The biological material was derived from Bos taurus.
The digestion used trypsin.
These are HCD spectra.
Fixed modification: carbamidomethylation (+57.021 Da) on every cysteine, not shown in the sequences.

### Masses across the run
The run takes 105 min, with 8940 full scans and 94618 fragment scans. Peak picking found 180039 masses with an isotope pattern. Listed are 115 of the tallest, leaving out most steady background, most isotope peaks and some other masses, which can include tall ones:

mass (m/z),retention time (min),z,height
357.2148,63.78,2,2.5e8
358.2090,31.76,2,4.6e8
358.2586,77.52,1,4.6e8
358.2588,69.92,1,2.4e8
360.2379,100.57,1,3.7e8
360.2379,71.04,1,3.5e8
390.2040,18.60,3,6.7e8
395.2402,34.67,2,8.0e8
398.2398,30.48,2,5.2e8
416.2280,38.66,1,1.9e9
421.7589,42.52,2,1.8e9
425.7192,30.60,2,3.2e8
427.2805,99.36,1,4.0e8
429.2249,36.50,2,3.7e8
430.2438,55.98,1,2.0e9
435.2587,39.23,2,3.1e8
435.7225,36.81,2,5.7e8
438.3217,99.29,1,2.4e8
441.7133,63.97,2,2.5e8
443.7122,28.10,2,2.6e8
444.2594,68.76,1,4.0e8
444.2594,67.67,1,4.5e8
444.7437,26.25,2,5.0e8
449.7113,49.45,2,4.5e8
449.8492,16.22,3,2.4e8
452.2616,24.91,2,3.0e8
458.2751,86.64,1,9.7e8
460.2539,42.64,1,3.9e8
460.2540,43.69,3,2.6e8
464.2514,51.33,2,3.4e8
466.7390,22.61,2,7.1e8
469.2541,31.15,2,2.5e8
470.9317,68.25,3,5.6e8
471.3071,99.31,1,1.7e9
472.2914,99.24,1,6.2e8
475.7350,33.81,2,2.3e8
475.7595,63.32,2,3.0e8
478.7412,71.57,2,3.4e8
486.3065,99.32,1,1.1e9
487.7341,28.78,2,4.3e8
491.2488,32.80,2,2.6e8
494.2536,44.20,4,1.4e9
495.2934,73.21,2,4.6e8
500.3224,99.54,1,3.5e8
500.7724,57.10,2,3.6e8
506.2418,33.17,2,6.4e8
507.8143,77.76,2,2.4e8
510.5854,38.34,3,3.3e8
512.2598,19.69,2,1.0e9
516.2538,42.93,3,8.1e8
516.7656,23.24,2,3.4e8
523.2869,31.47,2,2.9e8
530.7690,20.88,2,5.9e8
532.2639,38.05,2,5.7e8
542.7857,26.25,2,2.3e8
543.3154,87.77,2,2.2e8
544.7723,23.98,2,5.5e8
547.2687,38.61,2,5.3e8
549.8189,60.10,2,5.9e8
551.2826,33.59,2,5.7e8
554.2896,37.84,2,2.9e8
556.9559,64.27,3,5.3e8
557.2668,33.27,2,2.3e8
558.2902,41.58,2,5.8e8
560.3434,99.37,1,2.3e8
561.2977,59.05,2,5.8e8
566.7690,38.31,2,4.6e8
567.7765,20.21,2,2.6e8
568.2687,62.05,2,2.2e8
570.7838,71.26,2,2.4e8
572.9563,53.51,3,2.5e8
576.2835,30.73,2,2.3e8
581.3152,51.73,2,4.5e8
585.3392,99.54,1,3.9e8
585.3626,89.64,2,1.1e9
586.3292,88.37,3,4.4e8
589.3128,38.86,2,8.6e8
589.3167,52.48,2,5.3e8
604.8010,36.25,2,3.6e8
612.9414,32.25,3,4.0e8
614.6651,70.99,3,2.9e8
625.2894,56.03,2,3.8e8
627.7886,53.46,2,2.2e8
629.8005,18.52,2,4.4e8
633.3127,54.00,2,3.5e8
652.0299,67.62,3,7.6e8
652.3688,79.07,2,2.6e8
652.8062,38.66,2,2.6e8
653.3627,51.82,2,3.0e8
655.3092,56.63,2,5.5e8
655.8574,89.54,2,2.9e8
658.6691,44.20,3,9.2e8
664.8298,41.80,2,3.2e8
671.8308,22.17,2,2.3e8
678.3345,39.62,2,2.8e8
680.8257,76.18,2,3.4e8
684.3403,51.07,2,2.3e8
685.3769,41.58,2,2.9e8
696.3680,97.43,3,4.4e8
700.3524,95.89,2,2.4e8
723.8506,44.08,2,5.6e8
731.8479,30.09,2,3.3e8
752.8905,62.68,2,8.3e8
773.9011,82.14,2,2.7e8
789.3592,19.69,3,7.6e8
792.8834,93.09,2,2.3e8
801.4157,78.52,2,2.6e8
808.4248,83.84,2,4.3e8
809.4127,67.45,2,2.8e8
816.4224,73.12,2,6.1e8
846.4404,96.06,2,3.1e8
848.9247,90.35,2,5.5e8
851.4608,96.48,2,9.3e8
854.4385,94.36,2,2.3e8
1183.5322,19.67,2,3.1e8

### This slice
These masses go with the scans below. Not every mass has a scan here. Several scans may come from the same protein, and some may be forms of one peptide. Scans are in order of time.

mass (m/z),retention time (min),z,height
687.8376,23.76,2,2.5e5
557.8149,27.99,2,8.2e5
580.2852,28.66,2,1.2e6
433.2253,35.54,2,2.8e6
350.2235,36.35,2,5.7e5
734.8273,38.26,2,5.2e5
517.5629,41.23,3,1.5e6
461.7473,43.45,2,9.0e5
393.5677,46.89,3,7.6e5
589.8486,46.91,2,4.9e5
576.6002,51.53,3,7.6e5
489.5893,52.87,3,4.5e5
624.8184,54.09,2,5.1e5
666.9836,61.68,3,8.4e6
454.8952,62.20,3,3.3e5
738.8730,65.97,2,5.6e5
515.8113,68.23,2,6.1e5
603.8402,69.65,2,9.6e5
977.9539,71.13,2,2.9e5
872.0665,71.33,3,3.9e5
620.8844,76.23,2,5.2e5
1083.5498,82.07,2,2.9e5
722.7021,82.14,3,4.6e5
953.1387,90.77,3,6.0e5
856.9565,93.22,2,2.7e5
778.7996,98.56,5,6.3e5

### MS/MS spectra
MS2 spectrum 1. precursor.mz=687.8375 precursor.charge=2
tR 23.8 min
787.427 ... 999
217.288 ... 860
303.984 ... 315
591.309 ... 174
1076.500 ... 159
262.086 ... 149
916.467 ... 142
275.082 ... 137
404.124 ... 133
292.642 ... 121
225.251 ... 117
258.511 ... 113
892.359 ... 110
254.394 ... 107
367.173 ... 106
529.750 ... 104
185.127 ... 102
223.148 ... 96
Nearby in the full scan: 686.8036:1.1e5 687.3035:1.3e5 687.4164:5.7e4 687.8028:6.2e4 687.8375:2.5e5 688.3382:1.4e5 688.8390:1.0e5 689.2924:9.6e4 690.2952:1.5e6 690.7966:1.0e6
Explained peaks:
- 591.309: y6
- 787.427: y8
- 916.467: y9
- 1076.500: y10
- 185.127: b2
- 529.750: y10-H2O++
- 275.082: int NC
- 404.124: int NCE
Peptide candidates: {"LANCEPVGTQASK": "90%"}

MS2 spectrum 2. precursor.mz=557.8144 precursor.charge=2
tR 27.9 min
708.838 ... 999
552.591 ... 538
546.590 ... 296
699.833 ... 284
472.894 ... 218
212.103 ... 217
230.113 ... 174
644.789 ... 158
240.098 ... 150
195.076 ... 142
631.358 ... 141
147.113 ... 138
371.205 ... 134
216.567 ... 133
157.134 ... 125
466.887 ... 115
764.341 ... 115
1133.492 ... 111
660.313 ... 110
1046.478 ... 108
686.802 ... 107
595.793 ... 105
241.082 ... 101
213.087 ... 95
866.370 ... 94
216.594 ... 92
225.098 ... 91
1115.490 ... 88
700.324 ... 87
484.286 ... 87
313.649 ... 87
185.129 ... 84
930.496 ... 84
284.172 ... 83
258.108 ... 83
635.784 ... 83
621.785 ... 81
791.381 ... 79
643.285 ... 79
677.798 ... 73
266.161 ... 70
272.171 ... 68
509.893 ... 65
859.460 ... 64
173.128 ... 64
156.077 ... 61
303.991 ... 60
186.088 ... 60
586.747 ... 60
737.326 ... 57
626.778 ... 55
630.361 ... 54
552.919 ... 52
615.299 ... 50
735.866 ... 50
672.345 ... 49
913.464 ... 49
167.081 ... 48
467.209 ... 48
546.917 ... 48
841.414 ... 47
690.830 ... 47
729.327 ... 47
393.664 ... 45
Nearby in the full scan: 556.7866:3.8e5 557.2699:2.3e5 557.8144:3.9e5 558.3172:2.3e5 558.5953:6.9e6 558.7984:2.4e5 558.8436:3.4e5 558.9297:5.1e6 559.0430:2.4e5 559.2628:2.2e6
Explained peaks:
- 147.113: y1
- 630.361: y5
- 859.460: y7
- 930.496: y8
- 185.129: b2
- 371.205: y6-NH3++
- 913.464: y8-NH3
- 157.134: a2
Peptide candidates: {"ALATQLNQQK": "90%"}

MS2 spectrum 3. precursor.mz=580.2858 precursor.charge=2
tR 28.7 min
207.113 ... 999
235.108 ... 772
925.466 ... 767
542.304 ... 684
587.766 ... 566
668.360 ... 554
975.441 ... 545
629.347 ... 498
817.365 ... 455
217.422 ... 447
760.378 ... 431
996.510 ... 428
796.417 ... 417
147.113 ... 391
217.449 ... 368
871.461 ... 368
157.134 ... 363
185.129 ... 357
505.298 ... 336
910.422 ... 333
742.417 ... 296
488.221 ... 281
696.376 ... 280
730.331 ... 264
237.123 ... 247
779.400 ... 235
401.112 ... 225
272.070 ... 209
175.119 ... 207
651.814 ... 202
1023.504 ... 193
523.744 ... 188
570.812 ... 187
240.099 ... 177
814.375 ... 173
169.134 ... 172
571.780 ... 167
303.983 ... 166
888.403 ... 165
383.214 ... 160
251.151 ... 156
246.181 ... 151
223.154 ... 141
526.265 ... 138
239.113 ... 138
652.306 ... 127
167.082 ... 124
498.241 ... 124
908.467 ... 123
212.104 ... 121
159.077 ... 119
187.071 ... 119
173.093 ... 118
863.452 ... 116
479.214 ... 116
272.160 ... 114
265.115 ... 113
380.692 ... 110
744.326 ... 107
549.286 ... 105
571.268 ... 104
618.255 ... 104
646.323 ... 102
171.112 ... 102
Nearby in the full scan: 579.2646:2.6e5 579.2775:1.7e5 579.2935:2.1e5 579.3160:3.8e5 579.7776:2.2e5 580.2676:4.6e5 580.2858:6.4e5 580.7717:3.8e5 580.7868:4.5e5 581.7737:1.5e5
Explained peaks:
- 147.113: y1
- 246.181: y2
- 505.298: y5
- 668.360: y6
- 796.417: y7
- 925.466: y8
- 996.510: y9
- 235.108: b2
- 779.400: y7-NH3
- 207.113: a2
- 571.780: precursor-NH3++
- 272.160: int TAV
Peptide candidates: {"YAEQYSTAVK": "99%"}

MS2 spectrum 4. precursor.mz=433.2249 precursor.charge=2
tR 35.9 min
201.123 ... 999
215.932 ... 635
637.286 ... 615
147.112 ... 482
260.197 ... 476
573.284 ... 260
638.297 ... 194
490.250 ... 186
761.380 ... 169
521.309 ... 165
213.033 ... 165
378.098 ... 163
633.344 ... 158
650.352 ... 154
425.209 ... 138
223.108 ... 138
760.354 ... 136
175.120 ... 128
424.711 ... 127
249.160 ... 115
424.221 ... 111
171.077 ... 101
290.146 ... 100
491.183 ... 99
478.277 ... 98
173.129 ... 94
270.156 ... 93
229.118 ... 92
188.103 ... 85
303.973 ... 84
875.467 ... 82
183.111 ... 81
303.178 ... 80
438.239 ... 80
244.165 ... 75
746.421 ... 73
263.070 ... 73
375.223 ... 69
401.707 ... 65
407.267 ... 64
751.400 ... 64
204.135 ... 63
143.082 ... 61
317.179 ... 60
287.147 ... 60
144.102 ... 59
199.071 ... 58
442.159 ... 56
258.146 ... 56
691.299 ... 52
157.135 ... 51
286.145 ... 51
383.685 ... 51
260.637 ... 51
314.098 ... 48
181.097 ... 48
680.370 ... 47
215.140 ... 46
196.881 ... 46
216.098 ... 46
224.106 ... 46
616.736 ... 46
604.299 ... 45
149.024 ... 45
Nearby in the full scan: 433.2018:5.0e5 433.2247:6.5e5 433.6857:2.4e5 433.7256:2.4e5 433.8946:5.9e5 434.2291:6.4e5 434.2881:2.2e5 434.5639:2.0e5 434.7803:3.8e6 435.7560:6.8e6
Explained peaks:
- 147.112: y1
- 260.197: y2
- 407.267: y3
- 521.309: y4
- 650.352: y5
- 751.400: y6
- 216.098: b2
- 199.071: b2-NH3
- 442.159: b4-NH3
- 188.103: a2
- 424.221: precursor-H2O++
- 424.711: precursor-NH3++
- 425.209: precursor-NH3++ isotope
Peptide candidates: {"NTENFLK": "99%"}

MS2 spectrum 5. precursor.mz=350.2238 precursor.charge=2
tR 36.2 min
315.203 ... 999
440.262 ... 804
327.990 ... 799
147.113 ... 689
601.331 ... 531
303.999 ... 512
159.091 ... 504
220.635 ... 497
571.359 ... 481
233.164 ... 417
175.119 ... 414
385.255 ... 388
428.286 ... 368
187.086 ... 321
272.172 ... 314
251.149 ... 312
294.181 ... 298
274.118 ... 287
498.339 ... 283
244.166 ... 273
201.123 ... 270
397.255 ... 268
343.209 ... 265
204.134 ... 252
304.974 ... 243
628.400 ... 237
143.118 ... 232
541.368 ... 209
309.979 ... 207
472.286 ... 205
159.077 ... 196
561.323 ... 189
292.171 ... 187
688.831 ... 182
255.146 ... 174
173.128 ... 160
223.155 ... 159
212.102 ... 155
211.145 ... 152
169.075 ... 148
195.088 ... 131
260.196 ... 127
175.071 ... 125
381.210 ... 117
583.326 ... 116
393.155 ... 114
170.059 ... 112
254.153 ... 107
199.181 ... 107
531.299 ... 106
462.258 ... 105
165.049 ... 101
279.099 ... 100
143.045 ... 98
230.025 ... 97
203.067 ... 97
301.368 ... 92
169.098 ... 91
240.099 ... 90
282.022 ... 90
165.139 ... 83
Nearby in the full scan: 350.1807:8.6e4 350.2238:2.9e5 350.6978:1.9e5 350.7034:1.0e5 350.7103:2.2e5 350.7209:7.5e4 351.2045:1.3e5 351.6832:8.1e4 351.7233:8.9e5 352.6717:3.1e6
Explained peaks:
- 147.113: y1
- 315.203: y3
- 428.286: y4
- 541.368: y5
- 628.400: y6
- 159.077: b2
- 201.123: y2-NH3
- 254.153: b3-H2O
- 244.166: a3
Peptide candidates: {"ASLLPAK": "95%"}

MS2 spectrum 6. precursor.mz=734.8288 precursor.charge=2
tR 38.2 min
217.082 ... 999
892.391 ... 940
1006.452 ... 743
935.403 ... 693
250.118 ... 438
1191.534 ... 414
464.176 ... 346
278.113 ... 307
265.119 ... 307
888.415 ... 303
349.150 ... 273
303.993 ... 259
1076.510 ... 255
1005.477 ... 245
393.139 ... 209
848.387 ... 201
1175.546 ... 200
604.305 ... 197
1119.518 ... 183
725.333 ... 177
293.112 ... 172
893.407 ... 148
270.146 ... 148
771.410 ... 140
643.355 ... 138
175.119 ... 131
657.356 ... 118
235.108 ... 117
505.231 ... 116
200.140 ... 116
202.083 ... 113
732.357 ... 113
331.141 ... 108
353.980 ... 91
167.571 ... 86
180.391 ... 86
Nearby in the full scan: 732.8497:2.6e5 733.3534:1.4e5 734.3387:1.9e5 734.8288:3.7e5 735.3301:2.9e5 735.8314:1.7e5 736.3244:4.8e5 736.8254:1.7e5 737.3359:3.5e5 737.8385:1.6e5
Explained peaks:
- 175.119: y1
- 505.231: y4
- 604.305: y5
- 732.357: y6
- 892.391: y7
- 1005.477: y8
- 1076.510: y9
- 1191.534: y10
- 278.113: b2
- 393.139: b3
- 464.176: b4
- 250.118: a2
Peptide candidates: {"NYDAICQVNSER": "99%"}

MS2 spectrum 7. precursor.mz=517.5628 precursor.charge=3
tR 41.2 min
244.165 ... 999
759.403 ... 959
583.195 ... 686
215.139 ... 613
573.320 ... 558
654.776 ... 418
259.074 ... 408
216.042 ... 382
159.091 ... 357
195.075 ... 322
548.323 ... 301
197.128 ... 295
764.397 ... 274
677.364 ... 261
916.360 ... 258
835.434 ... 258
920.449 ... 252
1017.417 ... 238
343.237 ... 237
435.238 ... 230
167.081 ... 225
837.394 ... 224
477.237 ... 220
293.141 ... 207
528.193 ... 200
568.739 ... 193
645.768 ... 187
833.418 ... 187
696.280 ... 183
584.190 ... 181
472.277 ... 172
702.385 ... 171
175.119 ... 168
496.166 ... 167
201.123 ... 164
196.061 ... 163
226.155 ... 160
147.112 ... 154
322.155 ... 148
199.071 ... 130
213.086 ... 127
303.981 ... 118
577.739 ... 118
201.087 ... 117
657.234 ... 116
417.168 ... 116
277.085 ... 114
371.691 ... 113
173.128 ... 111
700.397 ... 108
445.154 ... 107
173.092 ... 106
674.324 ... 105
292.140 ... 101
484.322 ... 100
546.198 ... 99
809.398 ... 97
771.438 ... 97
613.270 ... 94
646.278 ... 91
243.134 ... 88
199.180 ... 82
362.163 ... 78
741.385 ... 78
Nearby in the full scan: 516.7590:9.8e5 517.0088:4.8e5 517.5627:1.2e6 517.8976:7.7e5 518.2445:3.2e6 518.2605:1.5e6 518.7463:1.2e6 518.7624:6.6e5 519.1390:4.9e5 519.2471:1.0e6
Explained peaks: nothing assigned
Peptide candidates: unknown

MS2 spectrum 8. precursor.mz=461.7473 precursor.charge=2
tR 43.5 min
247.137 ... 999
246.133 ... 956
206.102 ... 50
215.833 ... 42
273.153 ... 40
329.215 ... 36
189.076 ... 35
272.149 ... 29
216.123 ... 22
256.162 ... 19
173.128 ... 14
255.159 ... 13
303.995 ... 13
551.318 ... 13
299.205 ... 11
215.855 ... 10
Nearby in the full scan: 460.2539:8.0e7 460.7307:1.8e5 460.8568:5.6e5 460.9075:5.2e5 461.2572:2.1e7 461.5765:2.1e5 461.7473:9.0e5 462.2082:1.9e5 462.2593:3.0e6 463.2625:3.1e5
Explained peaks:
- 551.318: y4
Peptide candidates: {"EELLQYK": "60%"}

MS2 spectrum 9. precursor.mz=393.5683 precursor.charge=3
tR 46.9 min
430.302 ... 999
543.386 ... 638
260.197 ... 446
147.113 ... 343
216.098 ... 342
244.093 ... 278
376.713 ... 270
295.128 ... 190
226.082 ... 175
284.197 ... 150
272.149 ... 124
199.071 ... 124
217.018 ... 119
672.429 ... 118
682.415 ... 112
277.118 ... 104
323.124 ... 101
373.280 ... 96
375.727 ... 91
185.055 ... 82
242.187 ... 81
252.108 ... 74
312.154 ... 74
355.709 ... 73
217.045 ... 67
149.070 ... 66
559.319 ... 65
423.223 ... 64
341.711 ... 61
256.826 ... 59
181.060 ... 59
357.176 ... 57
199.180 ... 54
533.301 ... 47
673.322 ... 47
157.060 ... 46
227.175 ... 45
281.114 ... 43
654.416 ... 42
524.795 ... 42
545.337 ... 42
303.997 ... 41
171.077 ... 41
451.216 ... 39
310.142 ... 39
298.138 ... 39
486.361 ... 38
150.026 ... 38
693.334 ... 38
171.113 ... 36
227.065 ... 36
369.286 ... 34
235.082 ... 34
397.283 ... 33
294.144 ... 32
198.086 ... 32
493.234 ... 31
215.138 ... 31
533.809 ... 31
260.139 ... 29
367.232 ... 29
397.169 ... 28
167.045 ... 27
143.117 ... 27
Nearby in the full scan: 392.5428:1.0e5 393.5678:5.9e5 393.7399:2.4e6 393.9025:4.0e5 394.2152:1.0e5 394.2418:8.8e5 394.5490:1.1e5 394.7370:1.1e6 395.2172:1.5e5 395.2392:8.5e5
Explained peaks:
- 147.113: y1
- 260.197: y2
- 373.280: y3
- 486.361: y4
- 533.301: y9++
- 693.334: b6
- 242.187: y2-H2O
- 524.795: y9-NH3++
Peptide candidates: {"LNHQAELLLK": "99%"}
Likely also present: NEIGILK (2+), giving b2 244.093, b3 357.176, y4 430.302, y5 543.386, y6 672.429

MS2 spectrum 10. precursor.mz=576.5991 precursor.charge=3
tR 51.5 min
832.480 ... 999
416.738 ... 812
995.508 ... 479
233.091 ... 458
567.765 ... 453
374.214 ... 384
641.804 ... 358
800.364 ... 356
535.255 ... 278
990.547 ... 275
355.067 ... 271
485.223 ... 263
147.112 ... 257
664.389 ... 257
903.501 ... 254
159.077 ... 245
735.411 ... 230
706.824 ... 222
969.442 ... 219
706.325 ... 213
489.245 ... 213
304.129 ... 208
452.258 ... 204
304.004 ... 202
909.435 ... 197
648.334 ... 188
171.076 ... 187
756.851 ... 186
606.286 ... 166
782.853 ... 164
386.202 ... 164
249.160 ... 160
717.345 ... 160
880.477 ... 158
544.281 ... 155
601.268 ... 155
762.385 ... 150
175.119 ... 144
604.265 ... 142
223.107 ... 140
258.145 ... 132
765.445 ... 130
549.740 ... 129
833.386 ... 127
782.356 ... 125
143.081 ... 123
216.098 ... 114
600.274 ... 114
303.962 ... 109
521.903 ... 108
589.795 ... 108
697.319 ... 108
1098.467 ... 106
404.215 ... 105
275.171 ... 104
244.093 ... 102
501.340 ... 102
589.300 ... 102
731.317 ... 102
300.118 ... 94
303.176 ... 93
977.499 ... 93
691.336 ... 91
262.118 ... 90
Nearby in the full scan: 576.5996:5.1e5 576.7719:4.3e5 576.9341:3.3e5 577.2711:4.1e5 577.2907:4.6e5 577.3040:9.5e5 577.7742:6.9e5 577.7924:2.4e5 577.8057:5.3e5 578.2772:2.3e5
Explained peaks:
- 175.119: y1
- 303.176: y3
- 374.214: y4
- 489.245: y5
- 604.265: y6
- 717.345: y7
- 969.442: y9
- 485.223: y9++
- 1098.467: y10
- 549.740: y10++
- 606.286: y11++
- 641.804: y12++
- 706.325: y13++
- 756.851: y14++
- 800.364: y15++
- 216.098: b3
- 697.319: y13-H2O++
- 706.824: y13++ isotope
Peptide candidates: {"GASTEALEHDLDDAGAR": "99%"}
Likely also present: QDFNLMEQK (2+), giving y1 147.112, b2 244.093, y2 275.171, y3 404.215, y4 535.255, y5 648.334, y6 762.385

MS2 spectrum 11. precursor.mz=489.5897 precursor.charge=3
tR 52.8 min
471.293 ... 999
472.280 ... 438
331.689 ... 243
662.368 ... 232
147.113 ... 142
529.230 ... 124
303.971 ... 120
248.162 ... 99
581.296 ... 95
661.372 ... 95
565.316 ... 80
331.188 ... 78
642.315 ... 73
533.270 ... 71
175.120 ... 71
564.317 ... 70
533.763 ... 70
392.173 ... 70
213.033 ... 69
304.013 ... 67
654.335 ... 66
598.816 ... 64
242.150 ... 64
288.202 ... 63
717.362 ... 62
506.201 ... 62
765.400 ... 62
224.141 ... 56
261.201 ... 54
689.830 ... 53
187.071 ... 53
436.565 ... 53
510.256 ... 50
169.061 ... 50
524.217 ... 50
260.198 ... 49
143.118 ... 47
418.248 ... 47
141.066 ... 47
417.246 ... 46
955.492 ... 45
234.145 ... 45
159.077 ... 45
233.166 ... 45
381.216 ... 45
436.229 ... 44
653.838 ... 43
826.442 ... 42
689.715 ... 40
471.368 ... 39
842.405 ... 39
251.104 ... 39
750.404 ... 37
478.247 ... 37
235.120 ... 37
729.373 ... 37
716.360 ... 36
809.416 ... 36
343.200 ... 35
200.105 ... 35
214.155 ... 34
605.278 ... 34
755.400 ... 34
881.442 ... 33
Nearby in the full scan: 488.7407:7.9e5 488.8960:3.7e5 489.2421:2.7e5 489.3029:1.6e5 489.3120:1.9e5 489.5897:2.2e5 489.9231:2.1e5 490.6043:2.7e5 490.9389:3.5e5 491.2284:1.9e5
Explained peaks:
- 175.120: y1
- 392.173: y3
- 529.230: y4
- 642.315: y5
- 755.400: y6
- 826.442: y7
- 955.492: y8
- 478.247: y8++
- 598.816: y10++
- 809.416: y7-NH3
- 533.270: y9-H2O++
- 533.763: y9-NH3++
- 653.838: y11-H2O++
- 654.335: y11-NH3++
Peptide candidates: {"AAQLQEALLHCGR": "99%"}
Likely also present: HPDSSVNFAEFSK (3+), giving y1 147.113, y2 234.145, b2 235.120, y3 381.216, y4 510.256, y5 581.296, y7 842.405

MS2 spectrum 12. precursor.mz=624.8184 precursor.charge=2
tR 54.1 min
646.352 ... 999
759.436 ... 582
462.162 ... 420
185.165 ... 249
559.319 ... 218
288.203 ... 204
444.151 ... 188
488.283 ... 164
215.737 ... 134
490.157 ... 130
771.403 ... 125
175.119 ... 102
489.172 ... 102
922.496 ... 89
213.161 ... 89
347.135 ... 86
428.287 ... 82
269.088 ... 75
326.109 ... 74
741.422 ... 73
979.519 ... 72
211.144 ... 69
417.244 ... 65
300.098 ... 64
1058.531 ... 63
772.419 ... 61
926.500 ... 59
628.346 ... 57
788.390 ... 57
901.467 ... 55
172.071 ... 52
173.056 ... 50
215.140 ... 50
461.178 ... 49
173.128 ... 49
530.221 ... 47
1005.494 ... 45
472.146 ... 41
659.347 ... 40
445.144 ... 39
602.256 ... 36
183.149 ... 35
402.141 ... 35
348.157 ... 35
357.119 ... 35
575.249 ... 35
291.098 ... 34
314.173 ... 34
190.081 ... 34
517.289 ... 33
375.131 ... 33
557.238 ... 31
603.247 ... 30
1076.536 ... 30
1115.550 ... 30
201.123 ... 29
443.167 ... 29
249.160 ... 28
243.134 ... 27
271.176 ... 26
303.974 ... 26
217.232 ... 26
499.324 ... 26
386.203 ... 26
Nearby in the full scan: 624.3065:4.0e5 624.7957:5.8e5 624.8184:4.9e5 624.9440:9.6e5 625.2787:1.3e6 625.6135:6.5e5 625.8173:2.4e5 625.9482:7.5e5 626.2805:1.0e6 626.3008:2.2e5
Explained peaks:
- 175.119: y1
- 659.347: y6
- 788.390: y7
- 901.467: y8
- 201.123: b2
- 348.157: b3
- 173.128: a2
Peptide candidates: {"SIM(ox)LEQDIAGR": "90%"}

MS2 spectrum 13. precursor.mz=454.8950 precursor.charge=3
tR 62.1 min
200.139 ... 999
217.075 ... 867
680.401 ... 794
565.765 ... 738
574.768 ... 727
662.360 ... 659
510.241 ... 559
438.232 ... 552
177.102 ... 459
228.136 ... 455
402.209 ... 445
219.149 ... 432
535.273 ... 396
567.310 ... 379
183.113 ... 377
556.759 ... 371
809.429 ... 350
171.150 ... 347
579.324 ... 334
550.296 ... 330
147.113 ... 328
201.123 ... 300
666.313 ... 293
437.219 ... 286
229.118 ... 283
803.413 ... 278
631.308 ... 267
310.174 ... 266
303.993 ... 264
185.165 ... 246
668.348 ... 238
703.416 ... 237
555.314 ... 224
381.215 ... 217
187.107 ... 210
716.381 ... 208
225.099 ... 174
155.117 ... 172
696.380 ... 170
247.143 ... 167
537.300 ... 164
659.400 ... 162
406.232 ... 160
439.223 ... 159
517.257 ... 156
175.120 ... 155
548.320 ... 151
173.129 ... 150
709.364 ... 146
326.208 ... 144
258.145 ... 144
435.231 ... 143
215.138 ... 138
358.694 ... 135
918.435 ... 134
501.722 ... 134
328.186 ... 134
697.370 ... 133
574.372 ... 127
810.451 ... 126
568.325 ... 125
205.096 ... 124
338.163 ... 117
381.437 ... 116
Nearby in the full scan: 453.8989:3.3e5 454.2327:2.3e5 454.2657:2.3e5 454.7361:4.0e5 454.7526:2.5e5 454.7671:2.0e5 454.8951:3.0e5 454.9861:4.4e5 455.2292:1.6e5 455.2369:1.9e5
Explained peaks:
- 147.113: y1
- 406.232: y4
- 535.273: y5
- 666.313: y6
- 437.219: b4
- 550.296: b5
- 697.370: b6
- 200.139: y2-H2O
- 201.123: y2-NH3
- 517.257: y5-H2O
Peptide candidates: {"EHGLIFMETSAK": "80%"}

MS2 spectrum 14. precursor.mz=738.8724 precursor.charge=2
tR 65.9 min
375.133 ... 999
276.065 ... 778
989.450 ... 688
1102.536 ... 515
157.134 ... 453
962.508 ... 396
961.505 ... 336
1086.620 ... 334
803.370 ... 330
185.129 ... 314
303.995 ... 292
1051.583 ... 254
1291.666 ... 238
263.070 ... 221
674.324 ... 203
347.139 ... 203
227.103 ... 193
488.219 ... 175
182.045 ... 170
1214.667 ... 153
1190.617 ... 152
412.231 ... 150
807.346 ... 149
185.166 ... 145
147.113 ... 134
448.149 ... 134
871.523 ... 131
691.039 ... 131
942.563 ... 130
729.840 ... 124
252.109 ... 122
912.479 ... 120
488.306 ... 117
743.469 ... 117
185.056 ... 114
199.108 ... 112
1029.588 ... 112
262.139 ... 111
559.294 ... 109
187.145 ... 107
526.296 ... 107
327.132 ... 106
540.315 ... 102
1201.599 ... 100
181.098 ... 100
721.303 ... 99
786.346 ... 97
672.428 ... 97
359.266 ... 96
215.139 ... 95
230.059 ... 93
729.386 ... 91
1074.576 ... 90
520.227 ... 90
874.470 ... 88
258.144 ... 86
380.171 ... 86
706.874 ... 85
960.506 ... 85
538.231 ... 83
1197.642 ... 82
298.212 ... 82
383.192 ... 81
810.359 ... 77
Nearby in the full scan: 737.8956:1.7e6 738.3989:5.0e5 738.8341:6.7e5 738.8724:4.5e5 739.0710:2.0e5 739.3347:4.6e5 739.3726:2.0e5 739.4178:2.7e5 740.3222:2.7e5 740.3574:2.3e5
Explained peaks:
- 147.113: y1
- 359.266: y3
- 488.306: y4
- 672.428: y6
- 743.469: y7
- 871.523: y8
- 942.563: y9
- 1029.588: y10
- 1086.620: y11
- 1214.667: y12
- 263.070: b2
- 448.149: b4
- 989.450: b10
- 1197.642: y12-NH3
- 327.132: b3-CH4SO
- 706.874: precursor-CH4SO++
Peptide candidates: {"DM(ox)QGSAQALAEIVK": "99%"}
Likely also present: CDVLWEDFHQK (2+), giving b2 276.065, b3 375.133, y3 412.231, b4 488.219, y5 674.324, y6 803.370, y8 1102.536, y9 1201.599

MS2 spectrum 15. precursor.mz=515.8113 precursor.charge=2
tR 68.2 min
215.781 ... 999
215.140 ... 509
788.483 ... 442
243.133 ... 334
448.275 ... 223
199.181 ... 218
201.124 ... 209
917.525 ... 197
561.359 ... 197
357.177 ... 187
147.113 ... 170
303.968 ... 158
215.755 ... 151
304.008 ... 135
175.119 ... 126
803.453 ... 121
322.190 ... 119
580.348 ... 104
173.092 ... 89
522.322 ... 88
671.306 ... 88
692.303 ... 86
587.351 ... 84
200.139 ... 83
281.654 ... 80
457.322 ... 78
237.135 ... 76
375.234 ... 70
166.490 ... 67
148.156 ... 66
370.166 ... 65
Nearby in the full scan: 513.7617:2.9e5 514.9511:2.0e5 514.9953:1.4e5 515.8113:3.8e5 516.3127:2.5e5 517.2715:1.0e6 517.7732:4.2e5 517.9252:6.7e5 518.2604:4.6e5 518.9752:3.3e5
Explained peaks:
- 147.113: y1
- 448.275: y4
- 561.359: y5
- 788.483: y7
- 917.525: y8
- 243.133: b2
- 357.177: b3
- 215.140: a2
- 201.124: int IS
Peptide candidates: {"IENLISTLK": "65%", "LENIISTLK": "35%"}
The sequence fits with Ile and with Leu.

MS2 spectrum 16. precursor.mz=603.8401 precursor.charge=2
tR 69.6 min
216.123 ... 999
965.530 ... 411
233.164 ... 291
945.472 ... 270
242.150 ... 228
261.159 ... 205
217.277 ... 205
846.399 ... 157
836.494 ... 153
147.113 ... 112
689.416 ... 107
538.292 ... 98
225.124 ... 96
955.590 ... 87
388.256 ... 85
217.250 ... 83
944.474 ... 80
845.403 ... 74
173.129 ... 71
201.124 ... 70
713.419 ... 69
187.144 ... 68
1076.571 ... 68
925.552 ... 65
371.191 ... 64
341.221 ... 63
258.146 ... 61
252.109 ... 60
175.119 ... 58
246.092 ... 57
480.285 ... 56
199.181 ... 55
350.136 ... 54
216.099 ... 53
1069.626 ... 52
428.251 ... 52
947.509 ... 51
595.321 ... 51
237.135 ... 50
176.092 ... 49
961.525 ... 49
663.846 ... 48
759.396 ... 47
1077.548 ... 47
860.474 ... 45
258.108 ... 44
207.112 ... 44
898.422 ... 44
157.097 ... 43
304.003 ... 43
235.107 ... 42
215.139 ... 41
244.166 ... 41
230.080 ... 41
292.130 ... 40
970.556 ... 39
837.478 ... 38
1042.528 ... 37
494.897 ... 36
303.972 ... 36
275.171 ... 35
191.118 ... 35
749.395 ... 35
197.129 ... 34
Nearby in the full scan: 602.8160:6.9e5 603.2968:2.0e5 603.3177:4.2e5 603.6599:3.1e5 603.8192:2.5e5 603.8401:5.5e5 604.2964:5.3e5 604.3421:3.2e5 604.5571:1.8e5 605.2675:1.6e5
Explained peaks:
- 147.113: y1
- 275.171: y2
- 388.256: y3
- 689.416: y6
- 836.494: y7
- 965.530: y8
- 242.150: b2
- 371.191: b3
- 258.146: y2-NH3
- 947.509: y8-H2O
- 1076.571: y9-NH3
- 538.292: y9-H2O++
- 225.124: b2-NH3
- 595.321: precursor-NH3++
Peptide candidates: {"LQEFSTLLQK": "99%"}

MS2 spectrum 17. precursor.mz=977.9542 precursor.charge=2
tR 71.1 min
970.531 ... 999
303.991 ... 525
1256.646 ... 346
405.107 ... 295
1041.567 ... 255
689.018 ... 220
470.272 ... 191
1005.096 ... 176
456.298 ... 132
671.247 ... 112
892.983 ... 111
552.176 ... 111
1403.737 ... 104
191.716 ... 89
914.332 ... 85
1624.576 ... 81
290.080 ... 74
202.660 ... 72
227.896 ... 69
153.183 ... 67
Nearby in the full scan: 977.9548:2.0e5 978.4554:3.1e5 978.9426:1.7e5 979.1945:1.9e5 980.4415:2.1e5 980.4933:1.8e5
Explained peaks:
- 970.531: y10
- 1041.567: y11
- 1256.646: y13
- 1403.737: y14
- 290.080: b2
- 405.107: b3
- 552.176: b4
- 914.332: b7
Peptide candidates: {"CEDFFSQAPASASTPALR": "90%"}

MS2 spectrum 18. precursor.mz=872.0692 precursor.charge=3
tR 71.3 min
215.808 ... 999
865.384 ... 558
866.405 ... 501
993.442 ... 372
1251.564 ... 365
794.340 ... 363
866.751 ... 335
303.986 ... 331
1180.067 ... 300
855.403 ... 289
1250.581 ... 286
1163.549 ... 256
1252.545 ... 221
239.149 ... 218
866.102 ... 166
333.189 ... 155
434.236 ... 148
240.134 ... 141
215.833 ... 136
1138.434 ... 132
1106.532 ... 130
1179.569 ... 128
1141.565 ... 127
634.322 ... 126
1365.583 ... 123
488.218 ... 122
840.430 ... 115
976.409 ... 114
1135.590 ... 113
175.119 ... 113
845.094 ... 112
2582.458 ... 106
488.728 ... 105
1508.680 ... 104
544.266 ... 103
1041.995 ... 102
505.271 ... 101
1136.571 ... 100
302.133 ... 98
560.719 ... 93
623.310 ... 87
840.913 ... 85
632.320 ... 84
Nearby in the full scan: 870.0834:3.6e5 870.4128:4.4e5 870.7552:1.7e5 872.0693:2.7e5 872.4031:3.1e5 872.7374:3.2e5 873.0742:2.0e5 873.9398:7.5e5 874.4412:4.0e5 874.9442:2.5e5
Explained peaks:
- 175.119: y1
- 333.189: y3
- 434.236: y4
- 505.271: y5
- 634.322: y6
- 794.340: y7
- 865.384: y8
- 993.442: y9
- 1106.532: y10
- 1163.549: y11
- 1250.581: y12
- 1138.434: b10
- 1508.680: b14
- 976.409: y9-NH3
- 488.218: y9-H2O++
- 560.719: b10-H2O++
- 866.405: precursor-NH3+++
- 302.133: int EAT
Peptide candidates: {"YQHYEDASSGLLSGLQACEATASR": "99%"}

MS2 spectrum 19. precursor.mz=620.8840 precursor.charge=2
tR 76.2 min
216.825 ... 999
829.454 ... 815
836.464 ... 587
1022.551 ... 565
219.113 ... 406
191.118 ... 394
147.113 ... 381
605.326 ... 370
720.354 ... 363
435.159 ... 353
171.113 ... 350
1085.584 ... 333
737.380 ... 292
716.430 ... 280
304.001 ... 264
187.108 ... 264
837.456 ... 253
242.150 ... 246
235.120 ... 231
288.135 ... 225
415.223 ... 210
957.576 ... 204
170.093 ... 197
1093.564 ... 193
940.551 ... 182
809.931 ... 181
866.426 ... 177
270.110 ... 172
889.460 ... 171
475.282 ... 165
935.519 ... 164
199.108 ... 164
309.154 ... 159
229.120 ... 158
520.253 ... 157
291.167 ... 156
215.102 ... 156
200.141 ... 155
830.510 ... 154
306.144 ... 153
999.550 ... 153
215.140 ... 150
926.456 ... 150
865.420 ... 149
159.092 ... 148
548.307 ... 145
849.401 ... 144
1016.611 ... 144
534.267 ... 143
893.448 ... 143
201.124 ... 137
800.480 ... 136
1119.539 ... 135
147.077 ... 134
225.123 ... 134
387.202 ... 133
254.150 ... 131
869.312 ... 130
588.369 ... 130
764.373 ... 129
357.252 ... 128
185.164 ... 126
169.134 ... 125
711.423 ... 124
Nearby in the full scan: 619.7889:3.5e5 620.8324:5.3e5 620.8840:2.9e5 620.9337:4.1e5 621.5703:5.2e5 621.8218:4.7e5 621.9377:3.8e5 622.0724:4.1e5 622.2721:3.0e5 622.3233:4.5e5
Explained peaks:
- 147.113: y1
- 475.282: y4
- 588.369: y5
- 716.430: y6
- 957.576: y8
- 171.113: b2
- 940.551: y8-NH3
Peptide candidates: {"VALQLQLNTIK": "90%"}
Likely also present: FASVVNSFIEK (2+), giving b2 219.113, b3 306.144, y6 737.380, y8 935.519, y9 1022.551

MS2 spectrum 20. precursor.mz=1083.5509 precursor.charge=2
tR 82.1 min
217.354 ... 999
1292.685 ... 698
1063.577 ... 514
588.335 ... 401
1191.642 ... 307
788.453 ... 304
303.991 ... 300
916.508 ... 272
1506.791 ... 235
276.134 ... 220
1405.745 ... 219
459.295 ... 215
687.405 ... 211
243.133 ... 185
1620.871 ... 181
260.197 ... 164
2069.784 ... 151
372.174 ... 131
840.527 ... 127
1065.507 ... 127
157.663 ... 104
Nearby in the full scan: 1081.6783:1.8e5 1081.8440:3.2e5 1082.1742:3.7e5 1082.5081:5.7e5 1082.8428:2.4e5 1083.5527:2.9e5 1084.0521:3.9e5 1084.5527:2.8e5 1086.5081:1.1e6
Explained peaks:
- 260.197: y2
- 459.295: y4
- 588.335: y5
- 687.405: y6
- 788.453: y7
- 916.508: y8
- 1063.577: y9
- 1191.642: y10
- 1292.685: y11
- 1405.745: y12
- 1506.791: y13
- 1620.871: y14
- 243.133: b2
- 372.174: b3
- 276.134: int QF
Peptide candidates: {"LEESSNTLTQFQTVEAQLK": "99%"}

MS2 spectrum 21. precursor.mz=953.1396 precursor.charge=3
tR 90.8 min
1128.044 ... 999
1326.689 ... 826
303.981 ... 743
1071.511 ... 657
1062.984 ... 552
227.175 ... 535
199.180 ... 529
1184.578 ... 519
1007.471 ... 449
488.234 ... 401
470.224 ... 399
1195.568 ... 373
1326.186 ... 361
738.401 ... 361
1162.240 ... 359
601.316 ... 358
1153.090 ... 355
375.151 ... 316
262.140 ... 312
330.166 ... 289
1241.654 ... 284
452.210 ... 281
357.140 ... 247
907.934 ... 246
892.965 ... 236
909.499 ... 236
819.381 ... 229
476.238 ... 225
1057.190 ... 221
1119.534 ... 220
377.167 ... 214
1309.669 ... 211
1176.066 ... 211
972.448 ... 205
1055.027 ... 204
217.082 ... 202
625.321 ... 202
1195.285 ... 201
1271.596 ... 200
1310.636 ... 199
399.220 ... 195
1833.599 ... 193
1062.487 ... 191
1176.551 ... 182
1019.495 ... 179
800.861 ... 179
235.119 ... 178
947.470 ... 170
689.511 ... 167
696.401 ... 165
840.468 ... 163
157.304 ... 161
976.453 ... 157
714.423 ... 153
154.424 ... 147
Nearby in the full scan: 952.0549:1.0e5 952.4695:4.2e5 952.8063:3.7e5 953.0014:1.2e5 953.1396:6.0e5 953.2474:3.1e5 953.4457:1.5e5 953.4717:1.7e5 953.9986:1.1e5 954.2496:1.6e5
Explained peaks:
- 262.140: y2
- 377.167: y3
- 476.238: y4
- 819.381: y7
- 1019.495: y9
- 1271.596: y11
- 1007.471: y18++
- 1071.511: y19++
- 1128.044: y20++
- 1184.578: y21++
- 375.151: b4
- 488.234: b5
- 601.316: b6
- 1062.487: y19-H2O++
- 1062.984: y19-NH3++
- 1119.534: y20-NH3++
- 1176.066: y21-NH3++
- 357.140: b4-H2O
- 470.224: b5-H2O
- 696.401: b7-H2O
- 199.180: int IL-CO
- 217.082: int SE
- 227.175: int IL
- 330.166: int SEI
Peptide candidates: {"GTSEILLQAETLAQEHDSLSQQVDDK at M+2": "90%"}

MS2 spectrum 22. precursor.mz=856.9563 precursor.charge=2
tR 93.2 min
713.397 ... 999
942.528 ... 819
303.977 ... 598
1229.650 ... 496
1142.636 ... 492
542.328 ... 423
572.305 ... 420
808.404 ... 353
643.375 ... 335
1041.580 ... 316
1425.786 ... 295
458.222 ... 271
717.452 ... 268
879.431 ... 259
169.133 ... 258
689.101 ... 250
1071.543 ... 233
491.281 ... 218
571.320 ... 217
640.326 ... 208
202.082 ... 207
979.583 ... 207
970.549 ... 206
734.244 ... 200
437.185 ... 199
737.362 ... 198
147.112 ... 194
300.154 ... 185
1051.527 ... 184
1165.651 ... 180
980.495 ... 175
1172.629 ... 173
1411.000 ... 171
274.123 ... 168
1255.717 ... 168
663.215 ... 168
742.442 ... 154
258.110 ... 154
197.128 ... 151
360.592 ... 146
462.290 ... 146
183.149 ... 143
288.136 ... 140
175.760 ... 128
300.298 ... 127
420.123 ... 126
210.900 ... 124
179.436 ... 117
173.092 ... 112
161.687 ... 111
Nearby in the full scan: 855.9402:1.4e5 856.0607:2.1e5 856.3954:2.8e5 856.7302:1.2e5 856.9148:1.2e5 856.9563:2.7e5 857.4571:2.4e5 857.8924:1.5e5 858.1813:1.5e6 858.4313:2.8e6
Explained peaks:
- 147.112: y1
- 542.328: y5
- 643.375: y6
- 742.442: y7
- 970.549: y9
- 1172.629: y11
- 1229.650: y12
- 288.136: b2
- 300.154: int ADL
Peptide candidates: {"WTPVGMADLVTPAQVK": "99%"}
Likely also present: LCYVALDFEQEM(ox)ATAASSSSLEK (3+), giving b2 274.123, b3 437.185, y7 737.362, y8 808.404, y11 1051.527

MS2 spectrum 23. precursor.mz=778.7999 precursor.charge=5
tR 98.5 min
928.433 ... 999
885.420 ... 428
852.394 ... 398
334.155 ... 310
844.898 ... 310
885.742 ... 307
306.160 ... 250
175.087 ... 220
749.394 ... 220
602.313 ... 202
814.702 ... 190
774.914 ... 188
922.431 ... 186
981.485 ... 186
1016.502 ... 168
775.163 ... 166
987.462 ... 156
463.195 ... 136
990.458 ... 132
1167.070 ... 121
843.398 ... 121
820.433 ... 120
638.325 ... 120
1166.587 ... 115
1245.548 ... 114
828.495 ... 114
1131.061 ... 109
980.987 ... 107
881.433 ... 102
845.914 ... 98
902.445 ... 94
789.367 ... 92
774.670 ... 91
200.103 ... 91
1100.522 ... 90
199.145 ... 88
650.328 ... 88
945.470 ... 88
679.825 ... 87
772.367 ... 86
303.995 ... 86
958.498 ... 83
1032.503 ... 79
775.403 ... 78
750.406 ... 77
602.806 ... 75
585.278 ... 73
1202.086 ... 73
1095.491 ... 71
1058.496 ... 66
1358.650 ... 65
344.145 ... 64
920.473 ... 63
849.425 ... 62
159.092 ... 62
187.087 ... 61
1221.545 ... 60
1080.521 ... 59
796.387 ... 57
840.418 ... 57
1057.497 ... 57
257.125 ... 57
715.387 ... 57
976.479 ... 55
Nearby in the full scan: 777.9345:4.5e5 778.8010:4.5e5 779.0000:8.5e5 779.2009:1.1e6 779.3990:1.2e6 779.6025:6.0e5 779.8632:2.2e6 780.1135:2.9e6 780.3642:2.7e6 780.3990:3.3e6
Explained peaks:
- 789.367: y13++
- 845.914: y14++
- 881.433: y15++
- 945.470: y16++
- 980.987: y17++
- 1016.502: y18++
- 1080.521: y19++
- 1131.061: y20++
- 1166.587: y21++
- 1202.086: y22++
- 981.485: y27+++
- 200.103: b2
- 650.328: b6
- 749.394: b7
- 820.433: b8
- 602.806: b11++
- 638.325: b12++
- 775.403: precursor-NH3^5
Peptide candidates: {"AQHAELVAQQQAVLAATQAAQALLETQGHHLCPEEK": "90%"}
Likely also present: VVIGMDVAASEFYR (2+), giving b2 199.145, y6 772.367, y7 843.398, y9 1057.497, y12 1358.650

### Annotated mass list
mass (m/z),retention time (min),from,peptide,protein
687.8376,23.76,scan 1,LANCEPVGTQASK,DST
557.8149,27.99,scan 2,ALATQLNQQK,DST
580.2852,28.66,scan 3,YAEQYSTAVK,DST
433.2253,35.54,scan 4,NTENFLK,DST
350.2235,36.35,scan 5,ASLLPAK,DST
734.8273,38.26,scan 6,NYDAICQVNSER,DST
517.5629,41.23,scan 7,unlabelled,-
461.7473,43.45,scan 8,EELLQYK (uncertain),"DST, if the peptide is right"
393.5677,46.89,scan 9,LNHQAELLLK,DST
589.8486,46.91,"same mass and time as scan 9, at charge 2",LNHQAELLLK,DST
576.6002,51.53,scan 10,GASTEALEHDLDDAGAR,DST
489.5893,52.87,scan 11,AAQLQEALLHCGR,DST
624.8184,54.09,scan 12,SIM(ox)LEQDIAGR,DST
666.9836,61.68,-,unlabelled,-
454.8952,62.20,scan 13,EHGLIFMETSAK (uncertain),"RAB2A, if the peptide is right"
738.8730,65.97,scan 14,DM(ox)QGSAQALAEIVK,DST
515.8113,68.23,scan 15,IENLISTLK (I or L uncertain),DST
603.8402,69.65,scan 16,LQEFSTLLQK,DST
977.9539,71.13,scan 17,CEDFFSQAPASASTPALR,DST
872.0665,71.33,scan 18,YQHYEDASSGLLSGLQACEATASR,DST
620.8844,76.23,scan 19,VALQLQLNTIK,DST
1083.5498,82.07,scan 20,LEESSNTLTQFQTVEAQLK,DST
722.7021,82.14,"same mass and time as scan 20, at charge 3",LEESSNTLTQFQTVEAQLK,DST
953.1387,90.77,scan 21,GTSEILLQAETLAQEHDSLSQQVDDK at M+2,DST
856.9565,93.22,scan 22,WTPVGMADLVTPAQVK,GAK
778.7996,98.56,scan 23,AQHAELVAQQQAVLAATQAAQALLETQGHHLCPEEK,DST

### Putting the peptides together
- Scans 1, 2, 3, 4, 5, 6, 9, 10, 11, 12, 14, 15, 16, 17, 18, 19, 20, 21 and 23: 19 peptides of Dystonin (DST, A0AAA9SCC2). These scans cover residues 1226-1243, 1304-1312, 1422-1431, 1450-1459, 3768-3788, 3931-3966, 4128-4151, 4200-4206, 4282-4292, 4702-4720, 5005-5015, 5219-5244, 5372-5381, 5438-5454, 5466-5478, 5606-5618, 5999-6010 and 6409-6418 of its 7665 residues. Scan 8 may belong here too.